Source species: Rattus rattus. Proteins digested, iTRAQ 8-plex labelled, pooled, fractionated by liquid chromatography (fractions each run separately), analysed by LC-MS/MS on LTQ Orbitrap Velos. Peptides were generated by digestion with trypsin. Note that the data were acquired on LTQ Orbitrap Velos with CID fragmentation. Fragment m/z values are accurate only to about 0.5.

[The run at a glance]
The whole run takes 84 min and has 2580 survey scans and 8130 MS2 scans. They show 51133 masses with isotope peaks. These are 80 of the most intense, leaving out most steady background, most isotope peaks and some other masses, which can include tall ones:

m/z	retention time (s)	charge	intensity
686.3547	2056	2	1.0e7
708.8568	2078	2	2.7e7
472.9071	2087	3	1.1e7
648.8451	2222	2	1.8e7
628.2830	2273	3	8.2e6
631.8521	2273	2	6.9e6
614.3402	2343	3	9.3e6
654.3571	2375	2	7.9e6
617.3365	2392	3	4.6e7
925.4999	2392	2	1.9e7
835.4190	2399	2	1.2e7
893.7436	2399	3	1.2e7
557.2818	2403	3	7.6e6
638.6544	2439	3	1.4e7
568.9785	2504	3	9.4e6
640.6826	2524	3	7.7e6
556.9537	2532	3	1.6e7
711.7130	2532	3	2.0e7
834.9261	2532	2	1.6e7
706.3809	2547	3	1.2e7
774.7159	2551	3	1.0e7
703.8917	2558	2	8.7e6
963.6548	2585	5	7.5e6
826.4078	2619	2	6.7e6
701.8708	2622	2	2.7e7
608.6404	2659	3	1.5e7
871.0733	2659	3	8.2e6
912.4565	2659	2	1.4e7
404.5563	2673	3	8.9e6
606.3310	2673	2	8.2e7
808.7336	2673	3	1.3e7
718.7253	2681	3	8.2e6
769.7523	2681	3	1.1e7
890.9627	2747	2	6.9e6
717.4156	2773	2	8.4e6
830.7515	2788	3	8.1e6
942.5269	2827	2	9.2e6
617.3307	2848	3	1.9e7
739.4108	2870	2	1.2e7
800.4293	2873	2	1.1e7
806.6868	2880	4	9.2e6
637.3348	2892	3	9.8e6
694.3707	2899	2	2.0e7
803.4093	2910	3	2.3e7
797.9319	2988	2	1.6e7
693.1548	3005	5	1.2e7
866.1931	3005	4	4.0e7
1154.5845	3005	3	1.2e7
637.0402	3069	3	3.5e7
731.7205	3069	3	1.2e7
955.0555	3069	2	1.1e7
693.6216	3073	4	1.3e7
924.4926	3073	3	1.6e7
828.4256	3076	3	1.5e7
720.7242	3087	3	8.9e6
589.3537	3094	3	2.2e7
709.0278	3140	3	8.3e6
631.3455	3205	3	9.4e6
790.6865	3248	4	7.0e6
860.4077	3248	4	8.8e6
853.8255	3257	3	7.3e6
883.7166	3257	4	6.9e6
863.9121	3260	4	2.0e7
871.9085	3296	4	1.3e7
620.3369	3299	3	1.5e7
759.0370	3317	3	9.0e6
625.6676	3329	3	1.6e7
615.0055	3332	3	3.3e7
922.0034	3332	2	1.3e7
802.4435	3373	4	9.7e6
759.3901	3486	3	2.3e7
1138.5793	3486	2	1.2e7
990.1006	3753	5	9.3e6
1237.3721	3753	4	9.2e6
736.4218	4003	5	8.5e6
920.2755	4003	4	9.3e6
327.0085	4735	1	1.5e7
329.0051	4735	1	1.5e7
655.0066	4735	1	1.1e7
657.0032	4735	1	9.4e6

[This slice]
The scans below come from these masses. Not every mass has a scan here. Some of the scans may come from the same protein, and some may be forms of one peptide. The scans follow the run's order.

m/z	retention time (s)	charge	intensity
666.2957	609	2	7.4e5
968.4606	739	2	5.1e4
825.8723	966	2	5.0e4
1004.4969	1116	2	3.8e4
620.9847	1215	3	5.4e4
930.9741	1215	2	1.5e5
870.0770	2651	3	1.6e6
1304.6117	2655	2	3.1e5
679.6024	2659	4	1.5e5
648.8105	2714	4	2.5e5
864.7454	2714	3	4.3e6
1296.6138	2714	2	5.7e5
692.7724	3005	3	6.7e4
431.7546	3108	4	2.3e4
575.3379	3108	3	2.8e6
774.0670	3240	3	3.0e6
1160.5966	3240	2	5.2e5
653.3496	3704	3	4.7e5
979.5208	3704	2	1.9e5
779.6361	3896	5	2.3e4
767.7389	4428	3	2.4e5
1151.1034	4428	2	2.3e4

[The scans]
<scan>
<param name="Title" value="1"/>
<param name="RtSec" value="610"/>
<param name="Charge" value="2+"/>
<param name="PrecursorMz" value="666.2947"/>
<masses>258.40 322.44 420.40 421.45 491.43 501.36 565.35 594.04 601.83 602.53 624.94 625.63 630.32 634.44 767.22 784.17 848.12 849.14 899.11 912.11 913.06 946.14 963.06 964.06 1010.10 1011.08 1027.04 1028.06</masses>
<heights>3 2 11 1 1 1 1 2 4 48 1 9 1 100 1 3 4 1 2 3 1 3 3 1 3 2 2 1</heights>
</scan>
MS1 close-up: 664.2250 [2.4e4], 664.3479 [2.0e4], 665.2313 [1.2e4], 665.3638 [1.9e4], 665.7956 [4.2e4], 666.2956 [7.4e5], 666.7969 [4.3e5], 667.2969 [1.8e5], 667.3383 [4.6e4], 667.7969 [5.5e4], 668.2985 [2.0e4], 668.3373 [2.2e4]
Best hit: [iTRAQ8plex]-DAM[Oxidation]ENEM[Oxidation]R
Probability: 90%
Alternatives: none found
Labelled peaks: b1 = 420.40; y7 = 912.11; y7 iso1 = 913.06; b1 iso1 = 421.45

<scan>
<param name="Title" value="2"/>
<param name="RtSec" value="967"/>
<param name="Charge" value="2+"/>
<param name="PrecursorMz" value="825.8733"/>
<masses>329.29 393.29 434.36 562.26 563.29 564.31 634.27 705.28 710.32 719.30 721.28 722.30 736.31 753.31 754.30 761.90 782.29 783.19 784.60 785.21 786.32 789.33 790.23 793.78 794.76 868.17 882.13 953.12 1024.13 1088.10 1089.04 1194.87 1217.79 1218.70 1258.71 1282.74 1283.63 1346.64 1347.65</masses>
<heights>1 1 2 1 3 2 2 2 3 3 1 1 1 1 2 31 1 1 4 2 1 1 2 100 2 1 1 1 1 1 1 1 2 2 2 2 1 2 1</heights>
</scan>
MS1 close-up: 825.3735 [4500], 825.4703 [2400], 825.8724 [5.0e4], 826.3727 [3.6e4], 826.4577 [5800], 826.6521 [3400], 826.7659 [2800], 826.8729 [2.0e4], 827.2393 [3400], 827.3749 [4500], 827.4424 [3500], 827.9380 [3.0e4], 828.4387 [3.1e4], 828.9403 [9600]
Best hit: [iTRAQ8plex]-EEAAYM[Oxidation]QDM[Oxidation]AR
Probability: 90%
Alternatives: none found
Labelled peaks: b2 = 563.29; b4 = 705.28; b3 = 634.27; b1 = 434.36

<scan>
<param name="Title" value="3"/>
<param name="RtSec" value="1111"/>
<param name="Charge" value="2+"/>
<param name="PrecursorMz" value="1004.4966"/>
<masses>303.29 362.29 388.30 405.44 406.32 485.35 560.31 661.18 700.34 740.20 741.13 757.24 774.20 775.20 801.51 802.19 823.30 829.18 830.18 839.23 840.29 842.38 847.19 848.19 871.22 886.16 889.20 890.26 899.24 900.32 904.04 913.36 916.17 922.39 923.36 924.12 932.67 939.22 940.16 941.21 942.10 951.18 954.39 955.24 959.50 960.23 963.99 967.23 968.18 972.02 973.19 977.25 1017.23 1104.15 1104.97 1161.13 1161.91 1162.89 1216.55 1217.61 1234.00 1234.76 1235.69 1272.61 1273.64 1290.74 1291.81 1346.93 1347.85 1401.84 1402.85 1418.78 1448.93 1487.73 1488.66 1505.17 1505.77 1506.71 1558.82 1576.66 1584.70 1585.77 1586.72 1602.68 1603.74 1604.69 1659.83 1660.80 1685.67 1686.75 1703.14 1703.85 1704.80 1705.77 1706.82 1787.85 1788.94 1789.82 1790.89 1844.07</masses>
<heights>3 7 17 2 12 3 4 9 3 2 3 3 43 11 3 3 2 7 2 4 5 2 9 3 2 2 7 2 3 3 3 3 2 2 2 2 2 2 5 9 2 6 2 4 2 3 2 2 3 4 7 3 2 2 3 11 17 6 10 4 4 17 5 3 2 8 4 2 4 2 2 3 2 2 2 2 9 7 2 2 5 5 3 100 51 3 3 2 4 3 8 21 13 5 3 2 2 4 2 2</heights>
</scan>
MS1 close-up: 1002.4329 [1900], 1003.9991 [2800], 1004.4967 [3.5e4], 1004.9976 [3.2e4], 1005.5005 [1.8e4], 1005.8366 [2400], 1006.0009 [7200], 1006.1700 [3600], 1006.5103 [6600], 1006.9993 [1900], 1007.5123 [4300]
Best hit: [iTRAQ8plex]-TPSQEGSQDLTQEQR
Probability: 99%
Alternatives: none found
Labelled peaks: y14 = 1602.68; y14 iso1 = 1603.74; y6 = 774.20; b9 = 1234.76; b1 = 406.32; y6 iso1 = 775.20; b9-H2O = 1216.55; y13 = 1505.77; b5 = 847.19; y5 = 661.18; y11 = 1290.74; y13 iso1 = 1506.71; y14-H2O = 1584.70; b9 iso1 = 1235.69; y4 = 560.31; y11 iso1 = 1291.81; y2 = 303.29; y12 = 1418.78; b4-H2O = 700.34; y11-H2O = 1272.61; b2-H2O = 485.35; b5 iso1 = 848.19; y13-H2O = 1487.73; b12 = 1576.66

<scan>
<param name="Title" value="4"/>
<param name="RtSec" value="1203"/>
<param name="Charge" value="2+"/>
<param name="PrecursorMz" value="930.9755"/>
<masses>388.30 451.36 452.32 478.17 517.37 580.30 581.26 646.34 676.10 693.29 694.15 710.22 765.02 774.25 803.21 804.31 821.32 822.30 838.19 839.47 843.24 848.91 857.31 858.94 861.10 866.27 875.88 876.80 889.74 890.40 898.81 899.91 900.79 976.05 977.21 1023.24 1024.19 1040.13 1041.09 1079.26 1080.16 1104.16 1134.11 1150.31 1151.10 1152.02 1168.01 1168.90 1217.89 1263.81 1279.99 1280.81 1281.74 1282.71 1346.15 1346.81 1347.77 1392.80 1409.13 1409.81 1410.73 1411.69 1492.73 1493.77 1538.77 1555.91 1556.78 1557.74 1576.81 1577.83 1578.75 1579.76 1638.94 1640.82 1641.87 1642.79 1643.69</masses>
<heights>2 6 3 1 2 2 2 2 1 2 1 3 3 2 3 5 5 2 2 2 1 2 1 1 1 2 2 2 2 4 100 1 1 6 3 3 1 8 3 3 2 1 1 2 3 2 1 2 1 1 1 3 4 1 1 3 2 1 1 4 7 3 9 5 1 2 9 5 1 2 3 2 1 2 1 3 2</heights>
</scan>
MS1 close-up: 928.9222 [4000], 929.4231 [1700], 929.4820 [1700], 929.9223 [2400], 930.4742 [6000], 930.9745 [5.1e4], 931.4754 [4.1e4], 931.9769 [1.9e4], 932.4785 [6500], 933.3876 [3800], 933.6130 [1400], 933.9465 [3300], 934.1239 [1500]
Best hit: [iTRAQ8plex]-M[Oxidation]EEQSDQLEK[iTRAQ8plex]
Probability: 99%
Alternatives: none found
Labelled peaks: b9 = 1410.73; y1 = 451.36; b4-NH3 = 821.32; b8 = 1281.74; y9 = 1409.81; y8 = 1280.81; b9 iso1 = 1411.69; b3 = 710.22; b2 = 581.26; y2 = 580.30; b4-NH3 iso1 = 822.30; b8 iso1 = 1282.71

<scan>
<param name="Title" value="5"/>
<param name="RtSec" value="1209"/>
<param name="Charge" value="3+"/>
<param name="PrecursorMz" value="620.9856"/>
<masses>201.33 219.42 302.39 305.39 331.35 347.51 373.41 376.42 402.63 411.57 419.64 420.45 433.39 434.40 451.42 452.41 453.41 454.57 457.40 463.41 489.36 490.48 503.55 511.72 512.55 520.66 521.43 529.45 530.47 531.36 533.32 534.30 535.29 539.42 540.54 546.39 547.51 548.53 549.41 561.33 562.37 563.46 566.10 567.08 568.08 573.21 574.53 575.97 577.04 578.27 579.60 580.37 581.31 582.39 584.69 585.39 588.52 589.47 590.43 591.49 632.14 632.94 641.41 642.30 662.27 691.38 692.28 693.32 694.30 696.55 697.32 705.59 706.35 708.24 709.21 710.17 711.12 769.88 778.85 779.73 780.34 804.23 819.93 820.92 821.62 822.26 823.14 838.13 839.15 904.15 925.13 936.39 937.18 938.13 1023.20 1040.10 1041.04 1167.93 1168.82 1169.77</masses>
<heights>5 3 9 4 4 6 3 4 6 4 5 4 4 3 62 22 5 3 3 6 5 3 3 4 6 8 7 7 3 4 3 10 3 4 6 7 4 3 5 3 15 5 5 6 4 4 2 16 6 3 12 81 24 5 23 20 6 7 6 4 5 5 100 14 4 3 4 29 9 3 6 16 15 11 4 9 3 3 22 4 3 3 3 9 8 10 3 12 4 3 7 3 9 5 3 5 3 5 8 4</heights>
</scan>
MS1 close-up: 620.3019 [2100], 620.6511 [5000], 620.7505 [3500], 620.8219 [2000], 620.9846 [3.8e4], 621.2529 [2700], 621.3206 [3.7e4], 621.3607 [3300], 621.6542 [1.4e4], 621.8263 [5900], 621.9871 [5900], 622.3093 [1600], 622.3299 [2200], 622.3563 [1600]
The same neutral mass as scan 4, in a different charge state and at about the same time. Recurring here: scan 4's b3, y1 and y2.
Best hit: [iTRAQ8plex]-M[Oxidation]EEQSDQLEK[iTRAQ8plex]
Probability: 99%
Alternatives: none found
Labelled peaks: y2 = 580.37; y1 = 451.42; y3 = 693.32; b7^2 = 584.69; y1 iso1 = 452.41; b7-H2O^2 = 575.97; y9^2 = 705.59; y2-H2O = 562.37; y3 iso1 = 694.30; b3 = 710.17; b6^2 = 520.66; y4 = 821.62; y2-H2O iso1 = 563.46; b3 iso1 = 711.12

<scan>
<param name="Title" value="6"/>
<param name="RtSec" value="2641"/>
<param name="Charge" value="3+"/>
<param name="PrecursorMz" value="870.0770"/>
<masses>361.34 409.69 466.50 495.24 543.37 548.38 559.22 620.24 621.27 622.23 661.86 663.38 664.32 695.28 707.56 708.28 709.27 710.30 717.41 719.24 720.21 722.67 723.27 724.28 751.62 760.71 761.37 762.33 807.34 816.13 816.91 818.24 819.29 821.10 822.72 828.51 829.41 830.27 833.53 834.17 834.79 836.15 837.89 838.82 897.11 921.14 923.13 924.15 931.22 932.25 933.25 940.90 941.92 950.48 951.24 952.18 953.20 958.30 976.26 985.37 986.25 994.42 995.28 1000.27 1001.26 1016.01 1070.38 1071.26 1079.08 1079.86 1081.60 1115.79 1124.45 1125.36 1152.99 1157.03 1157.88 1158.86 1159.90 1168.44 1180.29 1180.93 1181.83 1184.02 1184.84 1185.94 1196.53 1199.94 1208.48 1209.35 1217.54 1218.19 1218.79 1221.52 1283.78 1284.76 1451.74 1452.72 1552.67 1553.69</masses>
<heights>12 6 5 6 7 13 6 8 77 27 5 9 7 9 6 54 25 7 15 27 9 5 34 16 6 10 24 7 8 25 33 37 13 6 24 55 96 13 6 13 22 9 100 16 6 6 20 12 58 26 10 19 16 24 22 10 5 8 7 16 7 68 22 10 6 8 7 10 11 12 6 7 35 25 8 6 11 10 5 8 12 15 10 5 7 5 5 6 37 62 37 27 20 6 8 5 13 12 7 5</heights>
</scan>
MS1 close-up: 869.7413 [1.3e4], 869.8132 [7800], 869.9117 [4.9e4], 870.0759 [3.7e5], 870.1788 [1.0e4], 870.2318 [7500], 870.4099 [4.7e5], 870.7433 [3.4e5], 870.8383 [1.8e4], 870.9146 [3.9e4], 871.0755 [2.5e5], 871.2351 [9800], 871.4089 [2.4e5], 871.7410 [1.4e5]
Best hit: [iTRAQ8plex]-DAEVVLC[Carbamidomethyl]GGTESM[Dioxidation]SQSPYSVR
Probability: 85%
Alternatives: none found
Labelled peaks: y5 = 621.27; b16^2 = 994.42; b6 = 931.22; y6 = 708.28; b5 = 818.24; b20^2 = 1217.54; b20-H2O^2 = 1208.48; b18^2 = 1124.45; y5 iso1 = 622.23; b4 = 719.24; b6 iso1 = 932.25; y6 iso1 = 709.27; y8 = 923.13; b16-H2O^2 = 985.37; b5 iso1 = 819.29; y3 = 361.34; y8 iso1 = 924.15; b4 iso1 = 720.21; y7 = 836.15; b3 = 620.24

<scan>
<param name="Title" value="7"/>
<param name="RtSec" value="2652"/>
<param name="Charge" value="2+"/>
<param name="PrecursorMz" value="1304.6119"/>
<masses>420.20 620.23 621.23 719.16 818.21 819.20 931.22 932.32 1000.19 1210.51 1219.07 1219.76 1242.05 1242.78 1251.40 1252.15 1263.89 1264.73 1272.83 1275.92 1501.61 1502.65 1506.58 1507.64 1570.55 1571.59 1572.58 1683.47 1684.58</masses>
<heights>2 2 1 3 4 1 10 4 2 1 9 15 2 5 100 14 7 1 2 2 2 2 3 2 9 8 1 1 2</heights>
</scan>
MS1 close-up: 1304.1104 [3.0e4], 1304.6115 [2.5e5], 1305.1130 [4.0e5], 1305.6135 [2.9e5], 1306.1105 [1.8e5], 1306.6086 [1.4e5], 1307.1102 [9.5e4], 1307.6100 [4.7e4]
Best hit: [iTRAQ8plex]-DAEVVLC[Carbamidomethyl]GGTESM[Dioxidation]SQSPYSVR
Probability: 35%
Alternatives: none found
Labelled peaks: b6 = 931.22; b6 iso1 = 932.32; b4 = 719.16; b3 = 620.23

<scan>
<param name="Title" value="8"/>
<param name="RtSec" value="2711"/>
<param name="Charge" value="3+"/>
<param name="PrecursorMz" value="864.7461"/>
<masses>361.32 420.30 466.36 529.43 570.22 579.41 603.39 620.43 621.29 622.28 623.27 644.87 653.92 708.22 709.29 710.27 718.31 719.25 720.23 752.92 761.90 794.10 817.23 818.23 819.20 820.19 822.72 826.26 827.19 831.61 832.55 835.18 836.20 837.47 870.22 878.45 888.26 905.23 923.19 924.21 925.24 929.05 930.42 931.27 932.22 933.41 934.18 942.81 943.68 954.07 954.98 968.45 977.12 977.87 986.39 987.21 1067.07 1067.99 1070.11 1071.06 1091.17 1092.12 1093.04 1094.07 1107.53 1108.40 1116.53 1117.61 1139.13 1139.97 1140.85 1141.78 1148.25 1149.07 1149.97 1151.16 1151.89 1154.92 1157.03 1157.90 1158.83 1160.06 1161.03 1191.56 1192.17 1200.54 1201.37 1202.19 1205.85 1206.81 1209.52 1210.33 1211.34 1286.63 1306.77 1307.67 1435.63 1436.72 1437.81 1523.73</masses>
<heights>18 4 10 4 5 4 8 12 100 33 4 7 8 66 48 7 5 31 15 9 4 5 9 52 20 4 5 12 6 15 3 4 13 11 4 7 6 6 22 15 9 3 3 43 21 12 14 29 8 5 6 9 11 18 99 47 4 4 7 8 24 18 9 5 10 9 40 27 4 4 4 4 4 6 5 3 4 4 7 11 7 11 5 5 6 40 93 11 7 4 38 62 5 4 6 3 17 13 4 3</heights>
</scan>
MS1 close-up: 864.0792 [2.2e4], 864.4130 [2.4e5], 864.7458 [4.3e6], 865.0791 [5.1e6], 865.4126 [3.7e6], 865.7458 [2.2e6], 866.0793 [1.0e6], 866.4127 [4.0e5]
Compared with scan 6, the neutral mass is about 15.99 Da lighter. The peaks in common include that scan's b4, b5, b6, y3, y5, y6, y7 and y8. Moved by the same mass, divided by the ion's charge: that scan's b16^2 to 986.39, b18^2 to 1116.53, b20^2 to 1209.52.
Best hit: [iTRAQ8plex]-DAEVVLC[Carbamidomethyl]GGTESM[Oxidation]SQSPYSVR
Probability: 99%
Alternatives: none found
Labelled peaks: y5 = 621.29; b16^2 = 986.39; y6 = 708.22; b5 = 818.23; b6 = 931.27; b18^2 = 1116.53; b20-H2O^2 = 1200.54; b20^2 = 1209.52; y5 iso1 = 622.28; b4 = 719.25; b15^2 = 942.81; y8 = 923.19; b6 iso1 = 932.22; b5 iso1 = 819.20; y3 = 361.32; b11 = 1435.63; y15^2 = 831.61; y8 iso1 = 924.21; b4 iso1 = 720.23; b11 iso1 = 1436.72; y7 = 836.20; b3 = 620.43; b13-H2O^2 = 826.26; b19^2 = 1160.06; b18-H2O^2 = 1107.53; b6^2 = 466.36; b12-H2O^2 = 752.92; b10^2 = 653.92; y8-H2O = 905.23; b11^2 = 718.31; b12^2 = 761.90; b1 = 420.30; y11 = 1286.63; y10^2 = 579.41

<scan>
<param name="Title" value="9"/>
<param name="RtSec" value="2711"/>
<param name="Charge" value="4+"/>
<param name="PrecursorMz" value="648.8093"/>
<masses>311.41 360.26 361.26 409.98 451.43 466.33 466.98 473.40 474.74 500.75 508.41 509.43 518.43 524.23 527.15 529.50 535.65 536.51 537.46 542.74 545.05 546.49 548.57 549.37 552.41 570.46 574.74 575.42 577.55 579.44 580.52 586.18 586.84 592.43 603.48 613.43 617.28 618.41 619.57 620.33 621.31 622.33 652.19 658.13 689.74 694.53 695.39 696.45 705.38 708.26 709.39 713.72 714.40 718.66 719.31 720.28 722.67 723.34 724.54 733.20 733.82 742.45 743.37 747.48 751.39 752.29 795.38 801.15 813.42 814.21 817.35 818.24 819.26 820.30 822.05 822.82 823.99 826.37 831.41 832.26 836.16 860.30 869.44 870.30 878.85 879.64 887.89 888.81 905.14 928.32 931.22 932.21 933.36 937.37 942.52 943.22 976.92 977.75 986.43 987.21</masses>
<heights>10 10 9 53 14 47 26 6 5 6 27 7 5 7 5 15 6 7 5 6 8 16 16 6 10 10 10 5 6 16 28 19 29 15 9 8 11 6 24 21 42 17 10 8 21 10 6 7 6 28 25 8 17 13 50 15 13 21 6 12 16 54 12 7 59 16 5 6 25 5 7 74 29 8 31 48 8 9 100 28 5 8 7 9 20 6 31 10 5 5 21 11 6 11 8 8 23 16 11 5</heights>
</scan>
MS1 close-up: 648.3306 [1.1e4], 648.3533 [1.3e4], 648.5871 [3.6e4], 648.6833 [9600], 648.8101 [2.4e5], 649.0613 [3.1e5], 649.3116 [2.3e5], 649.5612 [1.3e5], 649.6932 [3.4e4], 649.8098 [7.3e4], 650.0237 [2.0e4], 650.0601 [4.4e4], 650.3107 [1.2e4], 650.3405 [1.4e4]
The same neutral mass as scan 8, in a different charge state and at about the same time. The peaks in common include that scan's b4, b5, b6^2, b16^2, y5, y6, y10^2 and y15^2.
Best hit: [iTRAQ8plex]-DAEVVLC[Carbamidomethyl]GGTESM[Oxidation]SQSPYSVR
Probability: 99%
Alternatives: none found
Labelled peaks: y15^2 = 831.41; b5 = 818.24; y14^2 = 751.39; b4 = 719.31; b6^2 = 466.33; y5 = 621.31; y16^2 = 887.89; b5 iso1 = 819.26; y6 = 708.26; b14^2 or y16-H2O^2 = 878.85; y5 iso1 = 622.33; y10^2 = 579.44; b4 iso1 = 720.28; y13^2 = 722.67; y17^2 = 937.37; b16^2 = 986.43; y12^2 = 694.53; y4 = 524.23

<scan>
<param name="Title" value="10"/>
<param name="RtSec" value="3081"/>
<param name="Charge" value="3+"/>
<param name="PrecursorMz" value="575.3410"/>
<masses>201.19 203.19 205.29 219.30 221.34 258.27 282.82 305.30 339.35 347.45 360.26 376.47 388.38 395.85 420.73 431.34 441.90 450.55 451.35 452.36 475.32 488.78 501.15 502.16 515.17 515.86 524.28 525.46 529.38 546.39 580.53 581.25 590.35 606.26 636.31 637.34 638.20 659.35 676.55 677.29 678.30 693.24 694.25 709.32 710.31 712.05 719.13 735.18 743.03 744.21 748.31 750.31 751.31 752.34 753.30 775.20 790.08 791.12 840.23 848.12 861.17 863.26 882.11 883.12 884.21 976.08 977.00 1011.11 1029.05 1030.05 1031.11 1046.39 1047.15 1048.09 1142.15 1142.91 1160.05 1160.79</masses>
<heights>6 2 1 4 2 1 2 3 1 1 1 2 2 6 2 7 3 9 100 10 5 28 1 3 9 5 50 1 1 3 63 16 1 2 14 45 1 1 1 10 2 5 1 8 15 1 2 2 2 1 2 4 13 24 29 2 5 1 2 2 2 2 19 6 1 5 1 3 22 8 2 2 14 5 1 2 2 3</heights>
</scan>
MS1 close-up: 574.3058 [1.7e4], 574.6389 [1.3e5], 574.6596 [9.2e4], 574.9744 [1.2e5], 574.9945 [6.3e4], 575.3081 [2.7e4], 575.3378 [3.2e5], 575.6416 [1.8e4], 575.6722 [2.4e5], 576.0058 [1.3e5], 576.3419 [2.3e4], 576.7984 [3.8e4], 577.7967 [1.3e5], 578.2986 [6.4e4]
Best hit: [iTRAQ8plex]-AVDEAADALLK[iTRAQ8plex]
Probability: 99%
Alternatives: none found
Labelled peaks: y1 = 451.35; b9^2 = 580.53; b8^2 = 524.28; b10^2 = 637.34; b7^2 = 488.78; b8 = 1047.15; y1 iso1 = 452.36; y3 = 677.29; b8-H2O^2 = 515.17; b6^2 = 431.34; b5^2 = 395.85; b8 iso1 = 1048.09; b5 = 790.08; b2 = 475.32; b4 = 719.13; b6 = 861.17; y3 iso1 = 678.30; b5 iso1 = 791.12

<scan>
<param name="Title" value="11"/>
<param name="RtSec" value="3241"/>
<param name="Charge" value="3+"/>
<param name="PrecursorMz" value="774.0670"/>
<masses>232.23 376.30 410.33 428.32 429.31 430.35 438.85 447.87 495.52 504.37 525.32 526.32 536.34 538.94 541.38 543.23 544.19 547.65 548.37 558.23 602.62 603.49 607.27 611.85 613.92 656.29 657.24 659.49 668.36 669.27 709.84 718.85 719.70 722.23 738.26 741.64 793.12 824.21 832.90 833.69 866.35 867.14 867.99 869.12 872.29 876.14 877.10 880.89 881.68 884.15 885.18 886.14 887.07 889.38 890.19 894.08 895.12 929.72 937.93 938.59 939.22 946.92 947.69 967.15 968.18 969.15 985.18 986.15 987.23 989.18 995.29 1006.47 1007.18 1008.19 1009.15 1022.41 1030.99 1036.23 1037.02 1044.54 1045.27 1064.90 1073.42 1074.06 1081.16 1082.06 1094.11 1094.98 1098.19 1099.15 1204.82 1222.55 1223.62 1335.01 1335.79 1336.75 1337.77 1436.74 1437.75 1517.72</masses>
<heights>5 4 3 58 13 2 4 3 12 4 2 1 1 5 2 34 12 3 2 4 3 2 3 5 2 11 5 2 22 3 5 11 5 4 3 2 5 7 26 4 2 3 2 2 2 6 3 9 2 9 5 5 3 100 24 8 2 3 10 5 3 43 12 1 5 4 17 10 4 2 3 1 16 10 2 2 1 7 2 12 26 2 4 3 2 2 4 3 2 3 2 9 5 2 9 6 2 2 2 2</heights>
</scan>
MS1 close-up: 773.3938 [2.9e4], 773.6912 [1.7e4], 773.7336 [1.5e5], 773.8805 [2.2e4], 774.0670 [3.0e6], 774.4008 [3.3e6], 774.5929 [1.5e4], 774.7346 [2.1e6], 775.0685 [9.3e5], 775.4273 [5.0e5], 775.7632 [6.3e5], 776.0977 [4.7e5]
Best hit: [iTRAQ8plex]-AC[Carbamidomethyl]ADATLSQITNNIDPVGR
Probability: 99%
Alternatives: none found
Labelled peaks: b14^2 = 889.38; y4 = 428.32; b15^2 = 946.92; y5 = 543.23; b13^2 = 832.90; b17^2 = 1045.27; b10^2 = 668.36; y9 = 985.18; y4 iso1 = 429.31; y5 iso1 = 544.19; y6 = 656.29; b11^2 = 718.85; b15-H2O^2 = 937.93; y9 iso1 = 986.15; b9 = 1222.55; b14-H2O^2 or b14-NH3^2 = 880.89; y8 or y17-H2O^2 = 884.15; b10 = 1335.79; b10 iso1 = 1336.75; b9^2 = 611.85; b9 iso1 = 1223.62; y2 = 232.23; b1 = 376.30; b18^2 = 1073.42; b4 = 722.23; b3 = 607.27; y11^2 = 613.92; b11 = 1436.74

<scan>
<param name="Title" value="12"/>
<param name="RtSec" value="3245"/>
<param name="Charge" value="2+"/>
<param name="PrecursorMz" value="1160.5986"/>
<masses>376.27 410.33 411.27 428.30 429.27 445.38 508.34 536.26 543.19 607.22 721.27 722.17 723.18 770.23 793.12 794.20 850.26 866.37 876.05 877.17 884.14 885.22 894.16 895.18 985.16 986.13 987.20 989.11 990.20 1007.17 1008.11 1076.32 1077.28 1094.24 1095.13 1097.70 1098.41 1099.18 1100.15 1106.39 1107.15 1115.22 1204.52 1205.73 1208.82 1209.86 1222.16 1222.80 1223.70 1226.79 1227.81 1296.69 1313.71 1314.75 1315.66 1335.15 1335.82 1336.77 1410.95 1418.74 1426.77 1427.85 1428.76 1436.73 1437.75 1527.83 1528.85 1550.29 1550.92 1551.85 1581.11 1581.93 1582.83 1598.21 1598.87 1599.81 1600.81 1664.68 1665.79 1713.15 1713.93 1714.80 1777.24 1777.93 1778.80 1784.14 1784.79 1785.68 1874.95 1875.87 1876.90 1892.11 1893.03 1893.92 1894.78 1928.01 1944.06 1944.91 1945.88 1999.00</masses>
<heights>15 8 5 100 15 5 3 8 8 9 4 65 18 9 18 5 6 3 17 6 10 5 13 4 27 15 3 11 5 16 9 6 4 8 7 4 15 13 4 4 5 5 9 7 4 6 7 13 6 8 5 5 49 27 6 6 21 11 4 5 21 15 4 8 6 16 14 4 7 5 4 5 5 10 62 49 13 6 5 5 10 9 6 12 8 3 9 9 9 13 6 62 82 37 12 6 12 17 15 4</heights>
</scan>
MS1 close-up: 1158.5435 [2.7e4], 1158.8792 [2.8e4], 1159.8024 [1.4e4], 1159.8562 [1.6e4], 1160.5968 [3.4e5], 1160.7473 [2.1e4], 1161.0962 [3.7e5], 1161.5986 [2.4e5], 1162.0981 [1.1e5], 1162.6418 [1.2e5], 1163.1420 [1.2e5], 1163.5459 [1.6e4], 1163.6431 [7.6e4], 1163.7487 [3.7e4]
The same neutral mass as scan 11, at another charge and at about the same time. The peaks in common include that scan's b1, b3, b4, b9, b10, b11, y4 and y5.
Best hit: [iTRAQ8plex]-AC[Carbamidomethyl]ADATLSQITNNIDPVGR
Probability: 99%
Alternatives: none found
Labelled peaks: y4 = 428.30; b15 = 1893.03; b4 = 722.17; y15 = 1598.87; y15 iso1 = 1599.81; y12 = 1313.71; b15 iso1 = 1893.92; y12 iso1 = 1314.75; b10 = 1335.82; y13 = 1426.77; b4 iso1 = 723.18; y18 = 1944.91; y14 = 1527.83; y4 iso1 = 429.27; y10 = 1098.41; y18 iso1 = 1945.88; b1 = 376.27; y13 iso1 = 1427.85; y14 iso1 = 1528.85; b15-NH3 = 1875.87; b9 = 1222.80; b14 = 1777.93; b10 iso1 = 1336.77; y16 = 1713.93; y17-H2O^2 or y8 = 884.14; b15-H2O = 1874.95; b9-H2O = 1204.52; y17 iso1 = 1785.68; y16 iso1 = 1714.80; b3 = 607.22; y17 = 1784.79; y7 = 770.23; b14 iso1 = 1778.80; b2 = 536.26; y5 = 543.19; y11 = 1226.79; y4-H2O = 410.33; b11 = 1436.73; b12 = 1550.92; b9 iso1 = 1223.70; b13 = 1664.68; b15-NH3 iso1 = 1876.90; b11 iso1 = 1437.75; y18-NH3 = 1928.01; y15-NH3 = 1581.93; y11 iso1 = 1227.81; b12 iso1 = 1551.85; b11-H2O = 1418.74; b13 iso1 = 1665.79; y15-NH3 iso1 = 1582.83; y12-NH3 = 1296.69; a2 = 508.34

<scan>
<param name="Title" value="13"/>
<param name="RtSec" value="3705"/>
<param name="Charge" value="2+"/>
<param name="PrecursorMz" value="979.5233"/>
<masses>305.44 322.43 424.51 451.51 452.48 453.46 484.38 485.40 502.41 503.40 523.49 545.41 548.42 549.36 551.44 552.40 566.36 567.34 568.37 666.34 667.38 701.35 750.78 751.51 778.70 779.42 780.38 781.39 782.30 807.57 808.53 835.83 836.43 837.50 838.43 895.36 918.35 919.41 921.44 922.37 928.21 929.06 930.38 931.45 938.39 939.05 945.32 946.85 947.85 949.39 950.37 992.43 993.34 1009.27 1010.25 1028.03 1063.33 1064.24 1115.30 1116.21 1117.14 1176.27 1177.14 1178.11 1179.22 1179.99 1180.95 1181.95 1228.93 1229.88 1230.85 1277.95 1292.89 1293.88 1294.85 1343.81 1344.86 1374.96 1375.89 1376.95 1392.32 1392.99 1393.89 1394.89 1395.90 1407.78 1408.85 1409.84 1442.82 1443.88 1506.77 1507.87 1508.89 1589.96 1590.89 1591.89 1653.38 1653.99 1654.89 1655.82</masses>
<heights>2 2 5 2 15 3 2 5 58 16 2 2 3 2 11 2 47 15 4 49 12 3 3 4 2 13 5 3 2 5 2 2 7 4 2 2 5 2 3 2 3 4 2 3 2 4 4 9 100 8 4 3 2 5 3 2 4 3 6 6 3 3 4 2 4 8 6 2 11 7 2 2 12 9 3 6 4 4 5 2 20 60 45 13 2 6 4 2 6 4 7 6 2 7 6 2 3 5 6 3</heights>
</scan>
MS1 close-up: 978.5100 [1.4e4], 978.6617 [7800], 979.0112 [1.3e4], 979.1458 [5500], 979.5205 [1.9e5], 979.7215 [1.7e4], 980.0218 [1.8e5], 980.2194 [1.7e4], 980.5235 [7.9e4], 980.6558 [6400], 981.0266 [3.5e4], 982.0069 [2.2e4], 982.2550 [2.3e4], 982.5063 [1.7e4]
Best hit: [iTRAQ8plex]-FVDIGINLTDPM[Oxidation]FR
Probability: 99%
Alternatives: none found
Labelled peaks: b10 = 1392.99; b3 = 666.34; y4 = 566.36; b10 iso1 = 1393.89; b1 = 452.48; y4 iso1 = 567.34; b4 = 779.42; y11 = 1292.89; b3 iso1 = 667.38; b2 = 551.44; y11 iso1 = 1293.88; b6 = 949.39; b5 = 836.43; y13 = 1506.77; y12 = 1407.78; y13 iso1 = 1507.87; b4 iso1 = 780.38; b10-NH3 = 1375.89; y12 iso1 = 1408.85; b5 iso1 = 837.50; a4 = 751.51; b6 iso1 = 950.37; b6-H2O = 931.45; b1 iso1 = 453.46; y8-NH3 = 992.43; b9 = 1277.95; a2 = 523.49; y2 = 322.43; b2 iso1 = 552.40; b10-NH3 iso1 = 1376.95

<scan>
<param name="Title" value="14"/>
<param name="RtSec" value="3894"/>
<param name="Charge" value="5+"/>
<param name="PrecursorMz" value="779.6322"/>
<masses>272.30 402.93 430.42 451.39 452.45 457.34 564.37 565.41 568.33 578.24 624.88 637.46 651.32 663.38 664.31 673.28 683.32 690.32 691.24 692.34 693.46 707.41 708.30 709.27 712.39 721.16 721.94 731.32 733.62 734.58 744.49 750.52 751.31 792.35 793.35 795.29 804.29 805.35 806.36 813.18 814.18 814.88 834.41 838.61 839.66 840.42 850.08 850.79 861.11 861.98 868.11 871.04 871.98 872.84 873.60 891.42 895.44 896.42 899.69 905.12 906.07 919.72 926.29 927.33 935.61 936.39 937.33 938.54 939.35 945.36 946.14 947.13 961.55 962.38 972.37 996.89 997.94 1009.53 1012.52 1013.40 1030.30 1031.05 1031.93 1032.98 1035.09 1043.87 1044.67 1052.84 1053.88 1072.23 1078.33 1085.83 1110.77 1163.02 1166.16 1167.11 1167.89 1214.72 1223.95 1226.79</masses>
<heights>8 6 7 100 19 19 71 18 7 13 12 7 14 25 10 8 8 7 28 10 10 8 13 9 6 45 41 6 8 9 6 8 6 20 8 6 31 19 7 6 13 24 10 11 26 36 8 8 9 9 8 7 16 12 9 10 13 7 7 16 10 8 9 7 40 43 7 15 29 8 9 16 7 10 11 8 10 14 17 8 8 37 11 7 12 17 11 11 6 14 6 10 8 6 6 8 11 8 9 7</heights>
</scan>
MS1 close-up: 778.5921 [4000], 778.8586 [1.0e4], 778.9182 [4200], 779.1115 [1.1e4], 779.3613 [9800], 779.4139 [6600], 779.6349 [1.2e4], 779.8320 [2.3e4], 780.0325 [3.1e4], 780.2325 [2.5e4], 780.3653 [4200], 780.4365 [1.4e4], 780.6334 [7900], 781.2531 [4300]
Best hit: [iTRAQ8plex]-SGELLPGDRLVSVNEFSLDNATLAEAVEVLK[iTRAQ8plex]
Probability: 99%
Alternatives: none found
Labelled peaks: y1 = 451.39; y2 = 564.37; b11^2 = 721.16; b15^2 = 936.39; y26^3 = 1031.05; b5 = 804.29; b4 = 691.24; y3 = 663.38; y4 = 792.35; b5 iso1 = 805.35; y1 iso1 = 452.45; y2 iso1 = 565.41; y16^2 = 1012.52; b16^2 = 1009.53; b3 = 578.24; b17^2 = 1052.84; y6 = 962.38; b4 iso1 = 692.34; y3 iso1 = 664.31; y5 = 891.42; b20^2 = 1223.95; y4 iso1 = 793.35; b19^2 = 1167.11; b4-H2O = 673.28

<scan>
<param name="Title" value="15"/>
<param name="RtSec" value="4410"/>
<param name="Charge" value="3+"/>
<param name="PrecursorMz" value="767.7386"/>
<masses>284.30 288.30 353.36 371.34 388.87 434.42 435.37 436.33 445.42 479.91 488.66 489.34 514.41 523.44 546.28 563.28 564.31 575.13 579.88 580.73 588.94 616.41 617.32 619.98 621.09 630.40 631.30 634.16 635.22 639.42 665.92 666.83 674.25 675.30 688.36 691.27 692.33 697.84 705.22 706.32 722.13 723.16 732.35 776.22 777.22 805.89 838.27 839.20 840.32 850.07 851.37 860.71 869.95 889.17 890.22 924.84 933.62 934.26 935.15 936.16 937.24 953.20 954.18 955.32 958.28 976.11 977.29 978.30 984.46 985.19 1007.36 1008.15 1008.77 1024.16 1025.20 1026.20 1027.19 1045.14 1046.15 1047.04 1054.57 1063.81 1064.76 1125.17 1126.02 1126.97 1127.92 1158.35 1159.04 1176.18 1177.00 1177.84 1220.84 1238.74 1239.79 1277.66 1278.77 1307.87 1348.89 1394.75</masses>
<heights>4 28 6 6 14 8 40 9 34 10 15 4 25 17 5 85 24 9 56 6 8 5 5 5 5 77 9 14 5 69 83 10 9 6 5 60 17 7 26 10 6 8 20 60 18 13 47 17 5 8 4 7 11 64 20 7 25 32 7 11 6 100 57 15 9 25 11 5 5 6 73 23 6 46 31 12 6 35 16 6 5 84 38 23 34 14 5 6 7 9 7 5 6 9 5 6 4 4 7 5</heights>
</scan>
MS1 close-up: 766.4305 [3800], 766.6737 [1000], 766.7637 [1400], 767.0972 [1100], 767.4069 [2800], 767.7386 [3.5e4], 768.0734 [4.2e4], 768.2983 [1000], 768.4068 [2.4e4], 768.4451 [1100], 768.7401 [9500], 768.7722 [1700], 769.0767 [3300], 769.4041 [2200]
Best hit: [iTRAQ8plex]-EAEAALSSLTADFQQFLR
Probability: 99%
Alternatives: none found
Labelled peaks: y7 = 953.20; y4 or y9^2 = 563.28; b17^2 = 1063.81; b11-H2O^2 = 665.92; b10-H2O^2 = 630.40; b16^2 = 1007.36; b10^2 = 639.42; b6 = 889.17; y5 = 691.27; b5 = 776.22; y7 iso1 = 954.18; b9-H2O^2 = 579.88; y6 = 838.27; y8 = 1024.16; y3 = 435.37; y17^2 or b15^2 = 934.26; y8 iso1 = 1025.20; y2 = 288.30; b4 = 705.22; b12^2 = 732.35; b6 iso1 = 890.22; b5 iso1 = 777.22; y5 iso1 = 692.33; y6 iso1 = 839.20; b3 = 634.16; b13^2 = 805.89; b14^2 = 869.95; b4 iso1 = 706.32; y10 = 1238.74; y3 iso1 = 436.33; b7-H2O = 958.28; y5-NH3 = 674.25; b10 = 1277.66; y10 iso1 = 1239.79; y10^2 = 619.98; b3 iso1 = 635.22; b10 iso1 = 1278.77

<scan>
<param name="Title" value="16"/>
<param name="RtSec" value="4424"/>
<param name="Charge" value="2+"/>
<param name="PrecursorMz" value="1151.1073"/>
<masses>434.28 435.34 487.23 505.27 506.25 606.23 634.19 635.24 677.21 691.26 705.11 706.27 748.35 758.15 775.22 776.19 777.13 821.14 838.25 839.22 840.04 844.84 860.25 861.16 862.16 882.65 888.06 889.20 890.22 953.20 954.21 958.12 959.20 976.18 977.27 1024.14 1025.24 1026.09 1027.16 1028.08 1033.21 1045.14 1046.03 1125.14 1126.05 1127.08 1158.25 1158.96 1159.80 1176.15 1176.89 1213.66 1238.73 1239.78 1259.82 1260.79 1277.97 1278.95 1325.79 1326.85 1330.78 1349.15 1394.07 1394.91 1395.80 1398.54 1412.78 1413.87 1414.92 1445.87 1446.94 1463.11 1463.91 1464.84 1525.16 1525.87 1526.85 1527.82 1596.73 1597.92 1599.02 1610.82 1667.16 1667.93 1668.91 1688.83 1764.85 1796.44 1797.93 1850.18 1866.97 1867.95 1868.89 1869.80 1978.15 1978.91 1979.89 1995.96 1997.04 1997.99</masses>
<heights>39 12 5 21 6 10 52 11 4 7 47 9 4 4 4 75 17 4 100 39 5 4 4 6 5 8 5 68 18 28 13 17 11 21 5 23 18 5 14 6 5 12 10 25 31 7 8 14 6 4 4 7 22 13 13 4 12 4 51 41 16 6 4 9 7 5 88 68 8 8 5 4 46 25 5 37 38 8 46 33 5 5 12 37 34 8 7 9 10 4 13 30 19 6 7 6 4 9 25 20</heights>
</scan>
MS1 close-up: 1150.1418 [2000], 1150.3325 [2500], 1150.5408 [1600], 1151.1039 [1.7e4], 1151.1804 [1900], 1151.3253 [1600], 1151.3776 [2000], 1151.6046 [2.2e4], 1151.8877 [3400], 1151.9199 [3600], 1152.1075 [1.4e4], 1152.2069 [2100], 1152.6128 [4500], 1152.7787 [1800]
The same neutral mass as scan 15, in a different charge state and at about the same time. Recurring here: scan 15's b4, b5, b6, y5, y6, y7, y8 and y10.
Best hit: [iTRAQ8plex]-EAEAALSSLTADFQQFLR
Probability: 99%
Alternatives: none found
Labelled peaks: y6 = 838.25; y12 = 1412.78; b5 = 776.19; y12 iso1 = 1413.87; b6 = 889.20; b3 = 634.19; y11 = 1325.79; b4 = 705.11; y14 = 1596.73; y11 iso1 = 1326.85; y6 iso1 = 839.22; b1 = 434.28; y13 iso1 = 1526.85; y13 = 1525.87; y15 = 1667.93; y15 iso1 = 1668.91; y14 iso1 = 1597.92; y17 = 1867.95; y7 = 953.20; y8 = 1024.14; y10 = 1238.73; b2 = 505.27; b7 = 976.18; y17 iso1 = 1868.89; b6 iso1 = 890.22; y8 iso1 = 1025.24; b5 iso1 = 777.13; b11-H2O = 1330.78; b15 = 1866.97; y10 iso1 = 1239.78; y7 iso1 = 954.21; b3 iso1 = 635.24; a3 = 606.23; b4 iso1 = 706.27; b16-H2O = 1995.96; y5 = 691.26; b2 iso1 = 506.25; b13 = 1610.82; b2-H2O = 487.23; b7 iso1 = 977.27; a4 = 677.21; a5 = 748.35; b5-H2O = 758.15

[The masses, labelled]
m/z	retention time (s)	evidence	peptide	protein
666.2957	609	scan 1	[iTRAQ8plex]-DAM[Oxidation]ENEM[Oxidation]R	Immt
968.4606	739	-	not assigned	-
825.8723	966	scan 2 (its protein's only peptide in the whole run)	[iTRAQ8plex]-EEAAYM[Oxidation]QDM[Oxidation]AR	Adck5 (rests on one peptide)
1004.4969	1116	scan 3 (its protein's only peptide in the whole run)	[iTRAQ8plex]-TPSQEGSQDLTQEQR	Pex1 (rests on one peptide)
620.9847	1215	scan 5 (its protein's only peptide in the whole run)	[iTRAQ8plex]-M[Oxidation]EEQSDQLEK[iTRAQ8plex]	Hip1r (rests on one peptide)
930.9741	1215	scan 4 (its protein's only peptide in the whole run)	[iTRAQ8plex]-M[Oxidation]EEQSDQLEK[iTRAQ8plex]	Hip1r (rests on one peptide)
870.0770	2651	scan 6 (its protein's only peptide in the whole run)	[iTRAQ8plex]-DAEVVLC[Carbamidomethyl]GGTESM[Dioxidation]SQSPYSVR	Acaa2 (rests on one peptide)
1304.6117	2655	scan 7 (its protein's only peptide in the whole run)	[iTRAQ8plex]-DAEVVLC[Carbamidomethyl]GGTESM[Dioxidation]SQSPYSVR (only a guess)	Acaa2, if the peptide is right (rests on one peptide)
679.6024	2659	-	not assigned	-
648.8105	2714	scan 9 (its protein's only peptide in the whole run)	[iTRAQ8plex]-DAEVVLC[Carbamidomethyl]GGTESM[Oxidation]SQSPYSVR	Acaa2 (rests on one peptide)
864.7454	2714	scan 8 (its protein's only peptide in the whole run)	[iTRAQ8plex]-DAEVVLC[Carbamidomethyl]GGTESM[Oxidation]SQSPYSVR	Acaa2 (rests on one peptide)
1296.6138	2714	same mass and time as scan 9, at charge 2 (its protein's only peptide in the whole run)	[iTRAQ8plex]-DAEVVLC[Carbamidomethyl]GGTESM[Oxidation]SQSPYSVR	Acaa2 (rests on one peptide)
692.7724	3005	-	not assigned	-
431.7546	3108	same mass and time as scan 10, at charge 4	[iTRAQ8plex]-AVDEAADALLK[iTRAQ8plex]	Immt
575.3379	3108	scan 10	[iTRAQ8plex]-AVDEAADALLK[iTRAQ8plex]	Immt
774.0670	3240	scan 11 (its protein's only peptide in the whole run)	[iTRAQ8plex]-AC[Carbamidomethyl]ADATLSQITNNIDPVGR	Gnb1 (rests on one peptide)
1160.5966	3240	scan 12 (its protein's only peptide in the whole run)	[iTRAQ8plex]-AC[Carbamidomethyl]ADATLSQITNNIDPVGR	Gnb1 (rests on one peptide)
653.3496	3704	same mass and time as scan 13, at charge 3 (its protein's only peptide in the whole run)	[iTRAQ8plex]-FVDIGINLTDPM[Oxidation]FR	Tatdn1 (rests on one peptide)
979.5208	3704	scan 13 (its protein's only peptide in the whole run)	[iTRAQ8plex]-FVDIGINLTDPM[Oxidation]FR	Tatdn1 (rests on one peptide)
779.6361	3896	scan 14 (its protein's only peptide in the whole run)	[iTRAQ8plex]-SGELLPGDRLVSVNEFSLDNATLAEAVEVLK[iTRAQ8plex]	Patj (rests on one peptide)
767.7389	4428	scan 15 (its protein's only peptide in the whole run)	[iTRAQ8plex]-EAEAALSSLTADFQQFLR	Pigo (rests on one peptide)
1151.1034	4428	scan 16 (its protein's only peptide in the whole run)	[iTRAQ8plex]-EAEAALSSLTADFQQFLR	Pigo (rests on one peptide)

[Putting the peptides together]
- Scans 1 and 10: 2 peptides of MICOS complex subunit Mic60 (Immt, Q3KR86, Rattus norvegicus). These scans cover residues 239-249 and 425-432 of its 609 residues.